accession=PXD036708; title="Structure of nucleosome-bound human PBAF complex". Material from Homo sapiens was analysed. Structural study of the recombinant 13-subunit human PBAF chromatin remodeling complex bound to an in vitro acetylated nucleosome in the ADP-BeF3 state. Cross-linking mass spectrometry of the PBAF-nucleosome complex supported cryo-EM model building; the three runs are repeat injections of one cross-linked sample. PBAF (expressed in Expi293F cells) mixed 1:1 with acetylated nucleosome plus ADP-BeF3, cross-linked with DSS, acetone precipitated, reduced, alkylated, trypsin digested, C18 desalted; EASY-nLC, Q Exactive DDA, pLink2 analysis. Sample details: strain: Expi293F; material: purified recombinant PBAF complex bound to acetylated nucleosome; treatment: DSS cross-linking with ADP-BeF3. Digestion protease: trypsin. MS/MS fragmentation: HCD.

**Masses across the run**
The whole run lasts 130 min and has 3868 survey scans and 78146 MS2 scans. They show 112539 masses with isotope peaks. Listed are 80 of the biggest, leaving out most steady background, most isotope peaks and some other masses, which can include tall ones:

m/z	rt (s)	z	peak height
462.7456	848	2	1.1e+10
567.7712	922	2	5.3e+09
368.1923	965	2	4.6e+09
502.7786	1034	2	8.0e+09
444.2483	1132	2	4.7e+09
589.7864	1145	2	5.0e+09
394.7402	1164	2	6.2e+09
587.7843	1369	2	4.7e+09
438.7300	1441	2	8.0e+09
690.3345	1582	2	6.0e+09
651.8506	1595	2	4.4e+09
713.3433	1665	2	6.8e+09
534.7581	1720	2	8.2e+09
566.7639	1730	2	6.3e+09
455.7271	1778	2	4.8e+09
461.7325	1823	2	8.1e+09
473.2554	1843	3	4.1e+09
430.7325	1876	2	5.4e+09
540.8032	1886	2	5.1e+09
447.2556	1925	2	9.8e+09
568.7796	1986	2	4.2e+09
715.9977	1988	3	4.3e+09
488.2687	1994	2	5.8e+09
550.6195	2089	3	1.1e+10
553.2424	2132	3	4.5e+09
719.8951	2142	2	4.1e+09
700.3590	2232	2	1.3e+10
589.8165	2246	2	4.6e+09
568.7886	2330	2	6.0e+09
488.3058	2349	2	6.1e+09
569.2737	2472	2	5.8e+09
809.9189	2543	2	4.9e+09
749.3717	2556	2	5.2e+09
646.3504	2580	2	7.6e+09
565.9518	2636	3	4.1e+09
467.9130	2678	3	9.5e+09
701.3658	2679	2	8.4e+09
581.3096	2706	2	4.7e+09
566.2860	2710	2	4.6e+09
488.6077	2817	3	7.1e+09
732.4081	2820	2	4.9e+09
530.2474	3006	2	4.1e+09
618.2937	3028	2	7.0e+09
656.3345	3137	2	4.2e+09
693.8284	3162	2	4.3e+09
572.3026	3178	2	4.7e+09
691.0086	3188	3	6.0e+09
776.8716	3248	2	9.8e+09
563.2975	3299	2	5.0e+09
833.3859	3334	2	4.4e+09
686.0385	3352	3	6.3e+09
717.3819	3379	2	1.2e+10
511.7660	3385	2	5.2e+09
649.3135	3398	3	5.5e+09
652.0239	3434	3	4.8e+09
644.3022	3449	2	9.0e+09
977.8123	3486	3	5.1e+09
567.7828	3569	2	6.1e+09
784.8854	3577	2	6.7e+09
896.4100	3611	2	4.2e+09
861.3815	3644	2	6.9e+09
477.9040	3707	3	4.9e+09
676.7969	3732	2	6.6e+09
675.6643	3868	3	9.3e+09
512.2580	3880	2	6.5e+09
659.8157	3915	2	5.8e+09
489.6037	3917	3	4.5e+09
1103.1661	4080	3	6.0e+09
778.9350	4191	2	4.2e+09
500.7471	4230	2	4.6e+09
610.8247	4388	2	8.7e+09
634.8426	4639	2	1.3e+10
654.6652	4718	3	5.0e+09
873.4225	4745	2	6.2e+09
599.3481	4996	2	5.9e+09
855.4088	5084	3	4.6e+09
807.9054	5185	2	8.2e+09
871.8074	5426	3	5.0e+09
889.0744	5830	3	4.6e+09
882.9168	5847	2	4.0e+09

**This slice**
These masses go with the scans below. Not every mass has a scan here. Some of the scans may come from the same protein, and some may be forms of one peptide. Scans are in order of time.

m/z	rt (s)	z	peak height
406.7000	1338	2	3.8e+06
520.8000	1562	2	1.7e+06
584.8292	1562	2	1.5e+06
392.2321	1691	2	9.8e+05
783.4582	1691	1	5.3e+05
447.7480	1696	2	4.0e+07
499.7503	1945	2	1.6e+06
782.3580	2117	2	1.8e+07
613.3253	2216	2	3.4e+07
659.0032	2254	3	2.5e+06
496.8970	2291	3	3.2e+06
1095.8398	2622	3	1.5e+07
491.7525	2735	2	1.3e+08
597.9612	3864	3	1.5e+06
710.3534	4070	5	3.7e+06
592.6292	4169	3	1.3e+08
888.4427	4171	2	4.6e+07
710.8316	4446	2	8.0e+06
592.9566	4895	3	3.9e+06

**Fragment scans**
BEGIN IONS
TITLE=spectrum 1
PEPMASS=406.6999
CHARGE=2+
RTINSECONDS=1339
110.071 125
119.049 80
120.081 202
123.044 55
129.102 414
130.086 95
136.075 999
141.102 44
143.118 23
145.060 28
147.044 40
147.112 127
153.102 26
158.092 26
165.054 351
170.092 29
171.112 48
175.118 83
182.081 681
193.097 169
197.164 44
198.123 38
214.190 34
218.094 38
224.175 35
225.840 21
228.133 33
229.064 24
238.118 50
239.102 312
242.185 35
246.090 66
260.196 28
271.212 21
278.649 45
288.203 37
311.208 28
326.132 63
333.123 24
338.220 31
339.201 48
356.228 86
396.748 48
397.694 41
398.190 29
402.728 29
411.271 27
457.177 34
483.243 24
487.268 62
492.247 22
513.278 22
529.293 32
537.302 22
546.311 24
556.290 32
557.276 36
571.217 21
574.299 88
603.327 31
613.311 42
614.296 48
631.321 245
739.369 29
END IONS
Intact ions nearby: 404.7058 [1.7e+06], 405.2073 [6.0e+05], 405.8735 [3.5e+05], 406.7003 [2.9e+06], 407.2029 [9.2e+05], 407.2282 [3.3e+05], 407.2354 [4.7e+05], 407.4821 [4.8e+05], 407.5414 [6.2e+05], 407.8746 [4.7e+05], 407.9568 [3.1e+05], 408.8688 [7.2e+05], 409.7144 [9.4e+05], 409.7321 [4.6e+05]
Labelled peaks: {"y1 +Y": 182.081, "y2 +G": 239.102, "y3 +S": 326.132, "y4 +M": 457.177, "y5 +N": 571.217, "b2 +KI": 242.185, "b3 +N": 356.228, "b4 +M": 487.268, "b5 +S": 574.299, "b6 +G": 631.321, "b2-H2O": 224.175, "b3-H2O": 338.220, "b3-NH3": 339.201, "b5-H2O": 556.290, "b5-NH3": 557.276, "b5-H2O++": 278.649, "b6-H2O": 613.311, "b6-NH3": 614.296, "a2": 214.190, "a6": 603.327, "precursor-H2O++": 397.694, "precursor-NH3++": 398.190, "SG internal": 145.060, "NM-CO internal": 218.094, "IN internal": 228.133, "NM internal": 246.090, "NMS internal": 333.123, "immonium Y": 136.075}
Putative IDs: {"KINMSGY": 0.98}

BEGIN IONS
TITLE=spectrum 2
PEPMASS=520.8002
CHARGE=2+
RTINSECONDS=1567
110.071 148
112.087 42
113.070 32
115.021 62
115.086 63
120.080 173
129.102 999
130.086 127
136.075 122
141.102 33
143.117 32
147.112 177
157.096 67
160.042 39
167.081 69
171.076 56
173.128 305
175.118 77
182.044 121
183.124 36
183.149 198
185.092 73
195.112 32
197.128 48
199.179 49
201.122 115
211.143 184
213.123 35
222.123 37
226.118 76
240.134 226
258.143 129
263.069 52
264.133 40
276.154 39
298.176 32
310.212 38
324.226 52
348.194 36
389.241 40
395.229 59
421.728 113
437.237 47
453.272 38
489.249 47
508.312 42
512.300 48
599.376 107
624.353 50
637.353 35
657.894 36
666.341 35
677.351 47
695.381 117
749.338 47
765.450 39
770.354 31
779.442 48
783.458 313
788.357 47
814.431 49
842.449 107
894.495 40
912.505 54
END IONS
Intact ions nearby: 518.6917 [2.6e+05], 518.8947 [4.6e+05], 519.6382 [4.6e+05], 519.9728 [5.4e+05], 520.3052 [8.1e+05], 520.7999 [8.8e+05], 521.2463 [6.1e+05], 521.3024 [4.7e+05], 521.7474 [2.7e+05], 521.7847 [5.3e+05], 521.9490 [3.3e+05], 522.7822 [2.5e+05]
Labelled peaks: {"y1 +K": 147.112, "y2 +E": 276.154, "y3 +L": 389.241, "y5 +PL": 599.376, "y7 +PS": 783.458, "y8 +E": 912.505, "b2 +KE": 258.143, "b7": 765.450, "b8 +E": 894.495, "y1-H2O": 129.102, "y1-NH3": 130.086, "b2-H2O": 240.134, "SPL internal": 298.176, "PLL internal": 324.226, "PSPL internal": 395.229, "PLLE internal": 453.272, "PSPLL internal": 508.312, "PSPLLE internal": 637.353}
Putative IDs: {"KEPSPLLEK": 0.99}

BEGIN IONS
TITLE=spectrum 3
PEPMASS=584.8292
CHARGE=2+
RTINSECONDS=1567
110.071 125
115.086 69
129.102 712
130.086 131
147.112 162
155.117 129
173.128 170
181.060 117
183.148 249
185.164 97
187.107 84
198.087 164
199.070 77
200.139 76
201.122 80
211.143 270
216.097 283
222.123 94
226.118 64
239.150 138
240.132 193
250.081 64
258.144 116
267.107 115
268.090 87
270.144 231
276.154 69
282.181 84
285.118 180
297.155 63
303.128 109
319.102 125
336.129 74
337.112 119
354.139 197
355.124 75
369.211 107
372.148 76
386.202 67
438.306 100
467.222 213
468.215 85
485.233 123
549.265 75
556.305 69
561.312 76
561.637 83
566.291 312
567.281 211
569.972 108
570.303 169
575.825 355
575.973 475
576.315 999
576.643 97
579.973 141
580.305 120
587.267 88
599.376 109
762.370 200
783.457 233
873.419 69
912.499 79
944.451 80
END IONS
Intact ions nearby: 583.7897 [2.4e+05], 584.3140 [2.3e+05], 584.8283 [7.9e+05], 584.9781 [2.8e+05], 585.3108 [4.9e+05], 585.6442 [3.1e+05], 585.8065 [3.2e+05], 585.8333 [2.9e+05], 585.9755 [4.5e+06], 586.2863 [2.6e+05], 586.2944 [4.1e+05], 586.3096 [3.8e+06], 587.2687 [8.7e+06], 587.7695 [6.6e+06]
Relative to scan 2, this peptide measures about 128.06 Da heavier. The two peak together, so the shorter may have broken off the longer in the ion source. Recurring here: that scan's y1, y2, y5, y7 and y8. Moved by the same mass: scan 2's b2 to 386.202 (b3 here).
Labelled peaks: {"y1 +K": 147.112, "y2 +E": 276.154, "y5 +PLL": 599.376, "y7 +PS": 783.457, "y8 +E": 912.499, "b3 +QKE": 386.202, "y1-H2O": 129.102, "y1-NH3": 130.086, "y2-H2O": 258.144, "b2-H2O": 239.150, "b2-NH3": 240.132, "precursor-H2O++": 575.825, "precursor-NH3++": 576.315}
Putative IDs: {"QKEPSPLLEK": 0.99}

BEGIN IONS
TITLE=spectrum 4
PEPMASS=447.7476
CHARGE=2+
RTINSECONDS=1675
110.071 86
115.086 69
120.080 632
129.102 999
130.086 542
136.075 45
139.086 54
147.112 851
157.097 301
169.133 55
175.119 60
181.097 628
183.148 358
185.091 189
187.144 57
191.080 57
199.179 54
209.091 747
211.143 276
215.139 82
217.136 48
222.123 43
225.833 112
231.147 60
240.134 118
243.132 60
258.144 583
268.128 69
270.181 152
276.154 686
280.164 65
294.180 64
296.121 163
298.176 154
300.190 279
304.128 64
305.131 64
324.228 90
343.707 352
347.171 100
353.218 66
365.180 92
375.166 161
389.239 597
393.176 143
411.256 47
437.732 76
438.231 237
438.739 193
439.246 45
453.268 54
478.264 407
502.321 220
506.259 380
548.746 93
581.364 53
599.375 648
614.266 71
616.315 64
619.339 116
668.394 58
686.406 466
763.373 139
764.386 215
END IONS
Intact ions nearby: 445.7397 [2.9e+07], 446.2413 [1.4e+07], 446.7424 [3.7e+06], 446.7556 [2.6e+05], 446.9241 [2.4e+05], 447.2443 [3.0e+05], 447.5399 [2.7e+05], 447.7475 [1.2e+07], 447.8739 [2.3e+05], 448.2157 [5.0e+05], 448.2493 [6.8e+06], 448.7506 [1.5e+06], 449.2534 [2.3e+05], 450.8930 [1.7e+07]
Relative to scan 2, the neutral mass is about 146.11 Da lighter. The peaks in common include scan 2's y1, y2, y3 and y5. Moved by the same mass: scan 2's b7 to 619.339 (b6 here).
Labelled peaks: {"y1 +K": 147.112, "y2 +E": 276.154, "y3 +L": 389.239, "y4 +L": 502.321, "y5 +P": 599.375, "y5++": 300.190, "y6 +S": 686.406, "y6++": 343.707, "b2 +[-18.0106]-EP": 209.091, "b3 +S": 296.121, "b4 +P": 393.176, "b5 +L": 506.259, "b6 +L": 619.339, "y1-H2O": 129.102, "y1-NH3": 130.086, "y2-H2O": 258.144, "y5-H2O": 581.364, "y6-H2O": 668.394, "b2-H2O": 191.080, "b4-H2O": 375.166, "a2": 181.097, "a3": 268.128, "a4": 365.180, "a5": 478.264, "precursor-H2O++": 438.739, "PS-CO internal": 157.097, "PL-CO internal": 183.148, "PS internal": 185.091, "PL internal": 211.143, "LE-CO internal": 215.139, "LE internal": 243.132, "SPL-H2O internal": 280.164, "SPL internal": 298.176, "PLL internal": 324.228, "SPLL internal": 411.256, "PLLE internal": 453.268}
Putative IDs: {"[-18.0106]-EPSPLLEK": 0.75}

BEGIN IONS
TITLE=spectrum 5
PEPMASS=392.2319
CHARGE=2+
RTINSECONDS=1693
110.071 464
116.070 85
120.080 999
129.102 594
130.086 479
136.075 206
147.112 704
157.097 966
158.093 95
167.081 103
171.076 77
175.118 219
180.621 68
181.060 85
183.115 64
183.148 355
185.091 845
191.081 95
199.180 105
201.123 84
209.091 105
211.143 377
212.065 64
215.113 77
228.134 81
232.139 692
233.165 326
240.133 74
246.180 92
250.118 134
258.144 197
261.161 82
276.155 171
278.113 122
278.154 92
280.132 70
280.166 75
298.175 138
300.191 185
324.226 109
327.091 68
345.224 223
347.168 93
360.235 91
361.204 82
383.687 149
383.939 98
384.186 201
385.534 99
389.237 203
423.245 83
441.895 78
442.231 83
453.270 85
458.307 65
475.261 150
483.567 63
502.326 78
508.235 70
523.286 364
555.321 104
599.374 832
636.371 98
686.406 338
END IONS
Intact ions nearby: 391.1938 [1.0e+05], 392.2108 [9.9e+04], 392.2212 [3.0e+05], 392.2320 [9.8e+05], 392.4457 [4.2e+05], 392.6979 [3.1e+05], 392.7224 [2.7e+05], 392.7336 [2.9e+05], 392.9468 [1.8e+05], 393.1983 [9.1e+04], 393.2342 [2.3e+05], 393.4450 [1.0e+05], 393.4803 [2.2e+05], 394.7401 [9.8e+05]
Relative to scan 2, this peptide measures about 257.14 Da lighter. Shared peaks include that scan's y1, y2, y3 and y5.
Labelled peaks: {"y1 +K": 147.112, "y2 +E": 276.155, "y3 +L": 389.237, "y4 +L": 502.326, "y5 +P": 599.374, "y5++": 300.191, "y6 +S": 686.406, "b2 +PS": 185.091, "y1-H2O": 129.102, "y1-NH3": 130.086, "y2-H2O": 258.144, "b2-H2O": 167.081, "a2": 157.097, "SPL-H2O internal": 280.166, "SPL internal": 298.175, "PLL internal": 324.226, "PLLE internal": 453.270}
Putative IDs: {"PSPLLEK": 0.99}

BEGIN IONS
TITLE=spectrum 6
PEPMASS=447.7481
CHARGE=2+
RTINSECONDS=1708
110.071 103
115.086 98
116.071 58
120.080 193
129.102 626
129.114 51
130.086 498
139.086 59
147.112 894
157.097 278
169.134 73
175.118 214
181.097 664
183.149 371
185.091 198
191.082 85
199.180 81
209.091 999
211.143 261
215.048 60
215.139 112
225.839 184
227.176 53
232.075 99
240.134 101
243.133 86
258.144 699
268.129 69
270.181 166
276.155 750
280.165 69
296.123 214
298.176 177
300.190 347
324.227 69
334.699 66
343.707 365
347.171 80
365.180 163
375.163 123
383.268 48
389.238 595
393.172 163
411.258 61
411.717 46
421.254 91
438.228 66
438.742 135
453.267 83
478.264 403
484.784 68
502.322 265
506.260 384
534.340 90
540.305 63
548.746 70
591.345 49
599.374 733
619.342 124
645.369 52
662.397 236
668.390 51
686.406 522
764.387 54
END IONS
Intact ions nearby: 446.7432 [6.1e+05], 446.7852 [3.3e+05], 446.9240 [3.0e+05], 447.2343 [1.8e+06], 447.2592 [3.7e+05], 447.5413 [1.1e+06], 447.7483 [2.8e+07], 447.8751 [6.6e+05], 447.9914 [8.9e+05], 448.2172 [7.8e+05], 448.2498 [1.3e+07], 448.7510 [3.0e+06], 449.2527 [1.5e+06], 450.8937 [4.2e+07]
Compared with scan 5, this peptide measures about 111.03 Da heavier. The peaks in common include that scan's y1, y2, y3, y4, y5, y5++ and y6. Moved by the same mass: that scan's b2 to 296.123 (b3 here).
Labelled peaks: {"y1 +K": 147.112, "y2 +E": 276.155, "y3 +L": 389.238, "y4 +L": 502.322, "y5 +P": 599.374, "y5++": 300.190, "y6 +S": 686.406, "y6++": 343.707, "b2 +[-18.0106]-EP": 209.091, "b3 +S": 296.123, "b4 +P": 393.172, "b5 +L": 506.260, "b6 +L": 619.342, "y1-H2O": 129.102, "y1-NH3": 130.086, "y2-H2O": 258.144, "y6-H2O": 668.390, "y6-H2O++": 334.699, "b2-H2O": 191.082, "b4-H2O": 375.163, "a2": 181.097, "a3": 268.129, "a4": 365.180, "a5": 478.264, "a6": 591.345, "precursor-H2O++": 438.742, "PS-CO internal": 157.097, "PL-CO internal": 183.149, "PS internal": 185.091, "LL-CO internal": 199.180, "PL internal": 211.143, "LE-CO internal": 215.139, "LL internal": 227.176, "LE internal": 243.133, "SPL-H2O internal": 280.165, "SPL internal": 298.176, "PLL internal": 324.227, "SPLL internal": 411.258, "PLLE internal": 453.267}
Putative IDs: {"[-18.0106]-EPSPLLEK": 0.75}

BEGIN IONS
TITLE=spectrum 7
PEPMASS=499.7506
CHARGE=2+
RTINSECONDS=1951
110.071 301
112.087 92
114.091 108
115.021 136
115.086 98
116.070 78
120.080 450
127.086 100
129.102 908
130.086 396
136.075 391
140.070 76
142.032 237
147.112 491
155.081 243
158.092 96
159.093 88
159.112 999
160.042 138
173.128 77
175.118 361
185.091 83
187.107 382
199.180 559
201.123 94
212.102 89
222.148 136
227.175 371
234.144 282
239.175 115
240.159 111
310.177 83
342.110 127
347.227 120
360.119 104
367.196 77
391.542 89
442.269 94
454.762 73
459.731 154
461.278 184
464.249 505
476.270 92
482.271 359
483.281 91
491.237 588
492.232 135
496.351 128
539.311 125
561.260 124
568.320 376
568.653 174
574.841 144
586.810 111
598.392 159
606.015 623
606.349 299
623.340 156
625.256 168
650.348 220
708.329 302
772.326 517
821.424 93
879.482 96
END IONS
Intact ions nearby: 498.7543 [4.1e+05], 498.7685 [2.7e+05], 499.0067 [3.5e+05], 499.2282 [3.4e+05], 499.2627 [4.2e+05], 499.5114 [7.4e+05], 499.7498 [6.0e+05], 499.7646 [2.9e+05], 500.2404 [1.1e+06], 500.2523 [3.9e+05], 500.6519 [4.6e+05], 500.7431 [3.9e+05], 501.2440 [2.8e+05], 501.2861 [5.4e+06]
Labelled peaks: {"y1 +R": 175.118, "y5": 625.256, "y6 +F": 772.326, "b2 +IL": 227.175, "b4 +FS": 461.278, "y1-NH3": 158.092, "y5-CH4SO": 561.260, "y6-CH4SO": 708.329, "a2": 199.180, "precursor-NH3++": 491.237, "immonium R-NH3": 112.087, "immonium F": 120.080}
Putative IDs: {"ILFSSEM[+15.9949]R": 0.60}

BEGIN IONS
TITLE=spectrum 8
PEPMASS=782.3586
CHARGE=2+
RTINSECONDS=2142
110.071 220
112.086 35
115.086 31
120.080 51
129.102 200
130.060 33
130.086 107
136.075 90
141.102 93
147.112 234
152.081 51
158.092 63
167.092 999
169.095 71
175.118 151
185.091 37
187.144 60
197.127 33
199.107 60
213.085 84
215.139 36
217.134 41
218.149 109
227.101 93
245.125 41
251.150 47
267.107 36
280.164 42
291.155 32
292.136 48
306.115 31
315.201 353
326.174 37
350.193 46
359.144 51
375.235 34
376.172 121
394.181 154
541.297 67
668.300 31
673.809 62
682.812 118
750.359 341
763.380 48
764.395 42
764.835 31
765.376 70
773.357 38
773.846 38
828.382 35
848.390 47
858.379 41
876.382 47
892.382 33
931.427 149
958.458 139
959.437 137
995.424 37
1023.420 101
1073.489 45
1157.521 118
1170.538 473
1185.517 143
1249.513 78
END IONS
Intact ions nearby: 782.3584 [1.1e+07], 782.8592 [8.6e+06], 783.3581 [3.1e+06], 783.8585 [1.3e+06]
Labelled peaks: {"y1 +R": 175.118, "y3 +LS": 375.235, "y8": 958.458, "y9 +D": 1073.489, "y10 +P": 1170.538, "y11++ +H[+57.0215]": 682.812, "b3 +AQH[+57.0215]": 394.181, "y1-NH3": 158.092, "y2-NH3": 245.125, "y11-H2O++": 673.809, "b3-H2O": 376.172, "precursor-H2O++": 773.357, "precursor-NH3++": 773.846, "immonium H": 110.071, "immonium R-NH3": 112.086, "immonium F": 120.080, "immonium Y": 136.075}
Putative IDs: {"AQH[+57.0215]PDYSFGELSR": 0.90}

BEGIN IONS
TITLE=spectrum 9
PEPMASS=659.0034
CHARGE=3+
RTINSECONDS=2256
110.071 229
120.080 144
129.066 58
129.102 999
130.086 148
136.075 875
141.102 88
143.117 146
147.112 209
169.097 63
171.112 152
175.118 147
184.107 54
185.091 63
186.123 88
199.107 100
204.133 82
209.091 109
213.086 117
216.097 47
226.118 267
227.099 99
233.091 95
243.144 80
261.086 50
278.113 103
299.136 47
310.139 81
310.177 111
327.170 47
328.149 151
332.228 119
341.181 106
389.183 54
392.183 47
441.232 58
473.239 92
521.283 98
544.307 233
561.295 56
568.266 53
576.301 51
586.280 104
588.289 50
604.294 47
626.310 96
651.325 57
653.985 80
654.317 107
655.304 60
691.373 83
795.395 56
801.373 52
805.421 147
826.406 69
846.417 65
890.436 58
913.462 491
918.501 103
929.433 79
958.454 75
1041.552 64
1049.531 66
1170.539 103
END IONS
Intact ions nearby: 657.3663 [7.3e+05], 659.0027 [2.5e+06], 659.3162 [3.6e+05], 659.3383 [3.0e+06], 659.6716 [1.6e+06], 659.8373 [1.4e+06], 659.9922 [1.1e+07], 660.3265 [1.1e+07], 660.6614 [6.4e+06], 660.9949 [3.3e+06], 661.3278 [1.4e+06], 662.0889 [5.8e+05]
Labelled peaks: {"y1 +R": 175.118, "y5": 561.295, "y7 +SF": 795.395, "y8 +Y": 958.454, "y10 +PD": 1170.539, "y14++": 846.417, "b2 +AV": 171.112, "a2": 143.117, "immonium H": 110.071, "immonium F": 120.080, "immonium Y": 136.075}
Putative IDs: {"AVIK[+57.0215]AQHPDYSFGELSR": 0.35, "AVIKAQH[+57.0215]PDYSFGELSR": 0.35}

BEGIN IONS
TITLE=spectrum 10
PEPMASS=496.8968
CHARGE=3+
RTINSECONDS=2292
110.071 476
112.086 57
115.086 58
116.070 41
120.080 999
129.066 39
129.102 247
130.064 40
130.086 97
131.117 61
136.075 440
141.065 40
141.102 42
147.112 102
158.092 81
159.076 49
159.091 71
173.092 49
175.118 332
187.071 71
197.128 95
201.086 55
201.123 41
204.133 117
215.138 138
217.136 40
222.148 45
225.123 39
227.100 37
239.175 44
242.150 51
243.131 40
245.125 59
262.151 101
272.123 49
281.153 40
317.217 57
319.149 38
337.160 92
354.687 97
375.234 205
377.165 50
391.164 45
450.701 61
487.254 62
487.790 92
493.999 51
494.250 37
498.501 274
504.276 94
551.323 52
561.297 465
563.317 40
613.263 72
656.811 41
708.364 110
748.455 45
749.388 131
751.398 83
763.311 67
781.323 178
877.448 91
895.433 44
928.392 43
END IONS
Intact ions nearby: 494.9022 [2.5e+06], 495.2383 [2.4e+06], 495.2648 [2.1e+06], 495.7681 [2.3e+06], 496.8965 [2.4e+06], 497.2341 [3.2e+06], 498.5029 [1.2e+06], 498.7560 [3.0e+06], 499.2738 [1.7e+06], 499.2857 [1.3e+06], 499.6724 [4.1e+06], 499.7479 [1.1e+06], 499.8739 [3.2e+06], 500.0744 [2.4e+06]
Labelled peaks: {"y1 +R": 175.118, "y2 +S": 262.151, "y3 +L": 375.234, "y4 +E": 504.276, "y5 +G": 561.297, "y5++": 281.153, "y6 +F": 708.364, "y6++": 354.687, "b3 +AQH": 337.160, "b7": 781.323, "b7++": 391.164, "b8 +F": 928.392, "y1-NH3": 158.092, "y2-NH3": 245.125, "y4-NH3": 487.254, "b3-H2O": 319.149, "b7-H2O": 763.311, "GE-CO internal": 159.076, "GE internal": 187.071, "LS internal": 201.123, "EL-CO internal": 215.138, "EL-H2O internal": 225.123, "EL internal": 243.131, "immonium H": 110.071, "immonium R-NH3": 112.086, "immonium F": 120.080, "immonium Y": 136.075}
Putative IDs: {"AQHPD[-18.0106]YSFGELSR": 0.50, "AQHPDYS[-18.0106]FGELSR": 0.35}

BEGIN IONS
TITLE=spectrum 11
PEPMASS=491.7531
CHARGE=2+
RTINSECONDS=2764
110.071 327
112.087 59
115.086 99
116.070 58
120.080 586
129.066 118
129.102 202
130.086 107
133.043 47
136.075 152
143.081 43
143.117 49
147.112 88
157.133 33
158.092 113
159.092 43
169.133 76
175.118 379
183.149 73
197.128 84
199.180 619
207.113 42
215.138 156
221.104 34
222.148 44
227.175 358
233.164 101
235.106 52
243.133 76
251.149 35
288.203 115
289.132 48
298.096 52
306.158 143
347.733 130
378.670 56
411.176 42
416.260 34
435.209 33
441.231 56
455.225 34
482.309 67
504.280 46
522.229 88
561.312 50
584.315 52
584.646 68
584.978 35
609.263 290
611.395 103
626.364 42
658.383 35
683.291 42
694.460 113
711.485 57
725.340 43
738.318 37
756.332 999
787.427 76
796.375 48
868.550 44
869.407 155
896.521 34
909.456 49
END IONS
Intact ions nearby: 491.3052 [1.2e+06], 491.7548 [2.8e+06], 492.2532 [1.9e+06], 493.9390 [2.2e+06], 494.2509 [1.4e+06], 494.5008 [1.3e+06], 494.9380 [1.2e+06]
Labelled peaks: {"y1 +R": 175.118, "y2 +M": 306.158, "y4 +SE": 522.229, "y5 +S": 609.263, "y6 +F": 756.332, "y6++": 378.670, "y7 +L": 869.407, "b2 +IL": 227.175, "y1-NH3": 158.092, "y2-NH3": 289.132, "y6-H2O": 738.318, "a2": 199.180, "FS-CO internal": 207.113, "FS internal": 235.106, "immonium R-NH3": 112.087, "immonium F": 120.080}
Putative IDs: {"ILFSSEMR": 0.99}

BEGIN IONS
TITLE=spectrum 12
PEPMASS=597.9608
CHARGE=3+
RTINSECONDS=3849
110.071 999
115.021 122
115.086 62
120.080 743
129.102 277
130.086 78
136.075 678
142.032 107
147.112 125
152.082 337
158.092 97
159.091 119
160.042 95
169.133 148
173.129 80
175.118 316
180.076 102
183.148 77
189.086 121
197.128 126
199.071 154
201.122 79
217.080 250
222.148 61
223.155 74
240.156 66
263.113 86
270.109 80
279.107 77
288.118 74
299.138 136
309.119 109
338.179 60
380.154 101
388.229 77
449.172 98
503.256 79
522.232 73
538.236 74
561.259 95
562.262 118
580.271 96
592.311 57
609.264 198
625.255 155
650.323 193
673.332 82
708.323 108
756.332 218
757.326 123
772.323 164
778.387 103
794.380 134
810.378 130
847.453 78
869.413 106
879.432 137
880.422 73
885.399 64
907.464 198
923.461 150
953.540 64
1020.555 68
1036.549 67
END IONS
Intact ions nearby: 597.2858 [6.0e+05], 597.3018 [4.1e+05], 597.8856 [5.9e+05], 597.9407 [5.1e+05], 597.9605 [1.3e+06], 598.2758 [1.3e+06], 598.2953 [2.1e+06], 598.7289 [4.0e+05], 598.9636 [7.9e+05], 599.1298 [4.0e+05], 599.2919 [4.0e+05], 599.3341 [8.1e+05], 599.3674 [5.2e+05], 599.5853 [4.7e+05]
Against scan 11, the neutral mass is about 809.37 Da heavier. Recurring here: scan 11's y1, y4, y5, y6 and y7. Moved by the same mass: that scan's b2 to 1036.549 (b9 here).
Labelled peaks: {"y1 +R": 175.118, "y4 +SEM": 522.232, "y5 +S": 609.264, "y6 +F": 756.332, "y7 +L": 869.413, "b7": 810.378, "b8 +I": 923.461, "b9 +L": 1036.549, "b10++ +F": 592.311, "y1-NH3": 158.092, "immonium F": 120.080, "immonium Y": 136.075}
Putative IDs: {"KINM[+15.9949]SGYILFSSEMR": 0.99}

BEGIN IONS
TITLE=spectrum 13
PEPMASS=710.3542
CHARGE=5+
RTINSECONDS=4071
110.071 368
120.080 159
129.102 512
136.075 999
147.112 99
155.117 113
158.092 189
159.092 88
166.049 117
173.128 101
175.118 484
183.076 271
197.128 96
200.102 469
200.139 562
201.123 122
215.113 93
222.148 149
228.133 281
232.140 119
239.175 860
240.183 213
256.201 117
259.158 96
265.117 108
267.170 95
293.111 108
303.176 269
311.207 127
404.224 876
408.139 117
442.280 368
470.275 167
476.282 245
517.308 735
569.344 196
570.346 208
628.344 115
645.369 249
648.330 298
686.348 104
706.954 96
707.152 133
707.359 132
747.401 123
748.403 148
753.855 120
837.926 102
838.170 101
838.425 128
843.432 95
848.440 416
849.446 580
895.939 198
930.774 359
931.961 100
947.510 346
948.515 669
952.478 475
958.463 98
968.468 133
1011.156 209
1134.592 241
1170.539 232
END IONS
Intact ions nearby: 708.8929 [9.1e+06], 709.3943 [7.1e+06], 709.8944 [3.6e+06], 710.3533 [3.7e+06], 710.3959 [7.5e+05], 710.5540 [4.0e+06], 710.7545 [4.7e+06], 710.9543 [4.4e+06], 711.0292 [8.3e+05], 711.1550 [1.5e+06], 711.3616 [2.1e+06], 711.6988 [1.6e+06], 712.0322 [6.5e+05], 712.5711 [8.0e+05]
Labelled peaks: {"y1 +R": 175.118, "y8": 958.463, "y10 +PD": 1170.539, "y13++ +AQH": 753.855, "b2 +IN": 228.133, "y1-NH3": 158.092, "a2": 200.139, "immonium H": 110.071, "immonium F": 120.080, "immonium Y": 136.075}
Putative IDs: {"INMSGYILFSSEMRAVIKAQHPDYSFGELSR at M+1": 0.60}

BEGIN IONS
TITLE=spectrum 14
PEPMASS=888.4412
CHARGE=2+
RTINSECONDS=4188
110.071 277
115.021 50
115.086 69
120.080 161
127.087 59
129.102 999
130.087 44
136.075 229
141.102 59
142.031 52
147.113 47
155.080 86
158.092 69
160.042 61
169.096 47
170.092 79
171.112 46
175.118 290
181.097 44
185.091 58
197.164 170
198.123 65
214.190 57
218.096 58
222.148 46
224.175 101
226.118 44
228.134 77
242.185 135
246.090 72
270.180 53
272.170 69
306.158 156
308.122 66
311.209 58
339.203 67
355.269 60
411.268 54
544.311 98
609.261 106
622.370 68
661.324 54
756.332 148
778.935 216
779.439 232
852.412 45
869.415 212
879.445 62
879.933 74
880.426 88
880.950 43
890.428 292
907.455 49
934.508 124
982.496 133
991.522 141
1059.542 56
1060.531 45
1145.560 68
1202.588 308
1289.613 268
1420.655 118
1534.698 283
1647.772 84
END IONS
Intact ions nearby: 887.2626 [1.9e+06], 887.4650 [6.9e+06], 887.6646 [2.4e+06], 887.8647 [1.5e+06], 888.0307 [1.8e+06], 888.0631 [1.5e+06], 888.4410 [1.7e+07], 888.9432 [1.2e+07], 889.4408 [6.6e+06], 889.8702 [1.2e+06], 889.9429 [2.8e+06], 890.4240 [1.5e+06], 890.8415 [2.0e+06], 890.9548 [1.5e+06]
Relative to scan 12, the neutral mass is about 15.99 Da lighter. Recurring here: that scan's y1, y5, y6 and y7.
Labelled peaks: {"y1 +R": 175.118, "y2 +M": 306.158, "y5 +SSE": 609.261, "y6 +F": 756.332, "y7 +L": 869.415, "y8 +I": 982.496, "y9 +Y": 1145.560, "y10 +G": 1202.588, "y11 +S": 1289.613, "y12 +M": 1420.655, "y13 +N": 1534.698, "y14 +I": 1647.772, "b2 +KI": 242.185, "y1-NH3": 158.092, "b2-H2O": 224.175, "b3-NH3": 339.203, "a2": 214.190, "precursor-NH3++": 879.933, "NM-CO internal": 218.096, "IN internal": 228.134, "NM internal": 246.090, "SGY internal": 308.122, "immonium F": 120.080, "immonium Y": 136.075}
Putative IDs: {"KINMSGYILFSSEMR": 0.99}

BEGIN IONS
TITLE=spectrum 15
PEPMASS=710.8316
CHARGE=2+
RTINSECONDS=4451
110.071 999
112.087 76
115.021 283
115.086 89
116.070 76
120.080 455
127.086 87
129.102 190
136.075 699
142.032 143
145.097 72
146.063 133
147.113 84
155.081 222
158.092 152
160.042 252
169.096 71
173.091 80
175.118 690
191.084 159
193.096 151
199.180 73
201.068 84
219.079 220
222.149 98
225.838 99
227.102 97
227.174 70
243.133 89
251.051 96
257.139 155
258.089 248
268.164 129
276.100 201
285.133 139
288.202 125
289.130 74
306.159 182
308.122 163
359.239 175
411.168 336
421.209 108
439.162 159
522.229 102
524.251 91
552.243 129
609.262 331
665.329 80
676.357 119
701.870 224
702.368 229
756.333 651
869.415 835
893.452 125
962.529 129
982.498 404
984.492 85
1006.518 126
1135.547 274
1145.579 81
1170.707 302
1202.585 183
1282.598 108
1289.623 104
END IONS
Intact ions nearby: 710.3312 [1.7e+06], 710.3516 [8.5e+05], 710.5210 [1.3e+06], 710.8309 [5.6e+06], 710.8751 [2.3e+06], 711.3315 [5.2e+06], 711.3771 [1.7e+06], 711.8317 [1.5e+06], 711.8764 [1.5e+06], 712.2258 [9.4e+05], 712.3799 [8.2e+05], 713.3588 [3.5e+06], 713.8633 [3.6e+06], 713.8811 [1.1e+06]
Compared with scan 14, this peptide measures about 355.22 Da lighter. Recurring here: that scan's y1, y2, y5, y6, y7, y8, y10 and y11.
Labelled peaks: {"y1 +R": 175.118, "y2 +M": 306.159, "y4 +SE": 522.229, "y5 +S": 609.262, "y6 +F": 756.333, "y7 +L": 869.415, "y8 +I": 982.498, "y10 +GY": 1202.585, "y11 +S": 1289.623, "b2 +MS": 219.079, "b3 +G": 276.100, "b4 +Y": 439.162, "b5 +I": 552.243, "b6 +L": 665.329, "y1-NH3": 158.092, "y2-NH3": 289.130, "b2-H2O": 201.068, "b3-H2O": 258.089, "a2": 191.084, "a4": 411.168, "a5": 524.251, "IL-CO internal": 199.180, "IL internal": 227.174, "SGY internal": 308.122, "SGYI internal": 421.209, "immonium R-NH3": 112.087, "immonium F": 120.080, "immonium Y": 136.075}
Putative IDs: {"MSGYILFSSEMR": 0.99}

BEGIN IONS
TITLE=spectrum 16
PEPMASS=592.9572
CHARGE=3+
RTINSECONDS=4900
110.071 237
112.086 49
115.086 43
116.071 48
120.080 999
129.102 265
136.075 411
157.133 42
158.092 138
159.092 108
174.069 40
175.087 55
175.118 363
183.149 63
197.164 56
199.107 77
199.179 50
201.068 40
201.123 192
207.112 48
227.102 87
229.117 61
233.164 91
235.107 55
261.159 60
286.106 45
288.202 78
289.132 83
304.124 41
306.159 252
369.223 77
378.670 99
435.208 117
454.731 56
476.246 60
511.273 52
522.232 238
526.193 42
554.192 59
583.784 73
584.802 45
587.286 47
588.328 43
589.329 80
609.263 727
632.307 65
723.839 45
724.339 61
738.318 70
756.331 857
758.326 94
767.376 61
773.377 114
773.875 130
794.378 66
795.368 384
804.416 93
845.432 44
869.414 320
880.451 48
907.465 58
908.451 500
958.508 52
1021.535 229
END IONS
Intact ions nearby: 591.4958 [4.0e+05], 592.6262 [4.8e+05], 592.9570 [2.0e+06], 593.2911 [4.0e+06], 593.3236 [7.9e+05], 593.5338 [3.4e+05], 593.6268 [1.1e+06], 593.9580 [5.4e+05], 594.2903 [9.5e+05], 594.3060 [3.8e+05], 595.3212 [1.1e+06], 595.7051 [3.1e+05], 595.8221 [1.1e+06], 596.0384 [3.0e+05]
Against scan 14, this peptide measures about 0.98 Da heavier. The peaks in common include that scan's y1, y2, y5, y6 and y7.
Labelled peaks: {"y1 +R": 175.118, "y2 +M": 306.159, "y4 +SE": 522.232, "y5 +S": 609.263, "y6 +F": 756.331, "y6++": 378.670, "y7 +L": 869.414, "b6": 632.307, "b7 +Y": 795.368, "b8 +I": 908.451, "b8++": 454.731, "b9 +L": 1021.535, "b9++": 511.273, "b10++ +F": 584.802, "y1-NH3": 158.092, "y2-NH3": 289.132, "y6-H2O": 738.318, "a7": 767.376, "a8": 880.451, "precursor-NH3+++": 587.286, "IN[+0.9840]-CO internal": 201.123, "FS-CO internal": 207.112, "IN[+0.9840] internal": 229.117, "LF-CO internal": 233.164, "FS internal": 235.107, "LF internal": 261.159, "immonium R-NH3": 112.086, "immonium F": 120.080, "immonium Y": 136.075}
Putative IDs: {"KIN[+0.9840]MSGYILFSSEMR": 0.95}

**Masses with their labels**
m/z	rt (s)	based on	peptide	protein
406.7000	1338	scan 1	KINMSGY	PBRM1
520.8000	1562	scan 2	KEPSPLLEK	PBRM1
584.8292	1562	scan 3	QKEPSPLLEK	PBRM1
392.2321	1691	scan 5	PSPLLEK	PBRM1
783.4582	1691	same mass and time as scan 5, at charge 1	PSPLLEK	PBRM1
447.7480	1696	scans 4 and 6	[-18.0106]-EPSPLLEK (uncertain)	PBRM1, if the peptide is right
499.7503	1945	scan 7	ILFSSEM[+15.9949]R (uncertain)	PBRM1, if the peptide is right
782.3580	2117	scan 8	AQH[+57.0215]PDYSFGELSR	PBRM1
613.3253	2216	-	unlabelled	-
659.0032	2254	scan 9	AVIK[+57.0215]AQHPDYSFGELSR (only a guess)	PBRM1, if the peptide is right
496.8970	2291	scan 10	AQHPD[-18.0106]YSFGELSR (site uncertain)	PBRM1
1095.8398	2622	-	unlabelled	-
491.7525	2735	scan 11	ILFSSEMR	PBRM1
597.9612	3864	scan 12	KINM[+15.9949]SGYILFSSEMR	PBRM1
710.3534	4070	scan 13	INMSGYILFSSEMRAVIKAQHPDYSFGELSR at M+1 (uncertain)	PBRM1, if the peptide is right
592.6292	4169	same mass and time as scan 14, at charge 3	KINMSGYILFSSEMR	PBRM1
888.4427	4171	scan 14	KINMSGYILFSSEMR	PBRM1
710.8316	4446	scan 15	MSGYILFSSEMR	PBRM1
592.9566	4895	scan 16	KIN[+0.9840]MSGYILFSSEMR	PBRM1

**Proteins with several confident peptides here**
- Scans 1, 2, 3, 5, 8, 10, 11, 12, 14, 15 and 16: 8 peptides of Protein polybromo-1 (PBRM1, Q86U86). These scans cover residues 1298-1307, 1380-1394 and 1399-1411 of its 1689 residues. Scans 4, 6, 7, 9 and 13 may belong here too.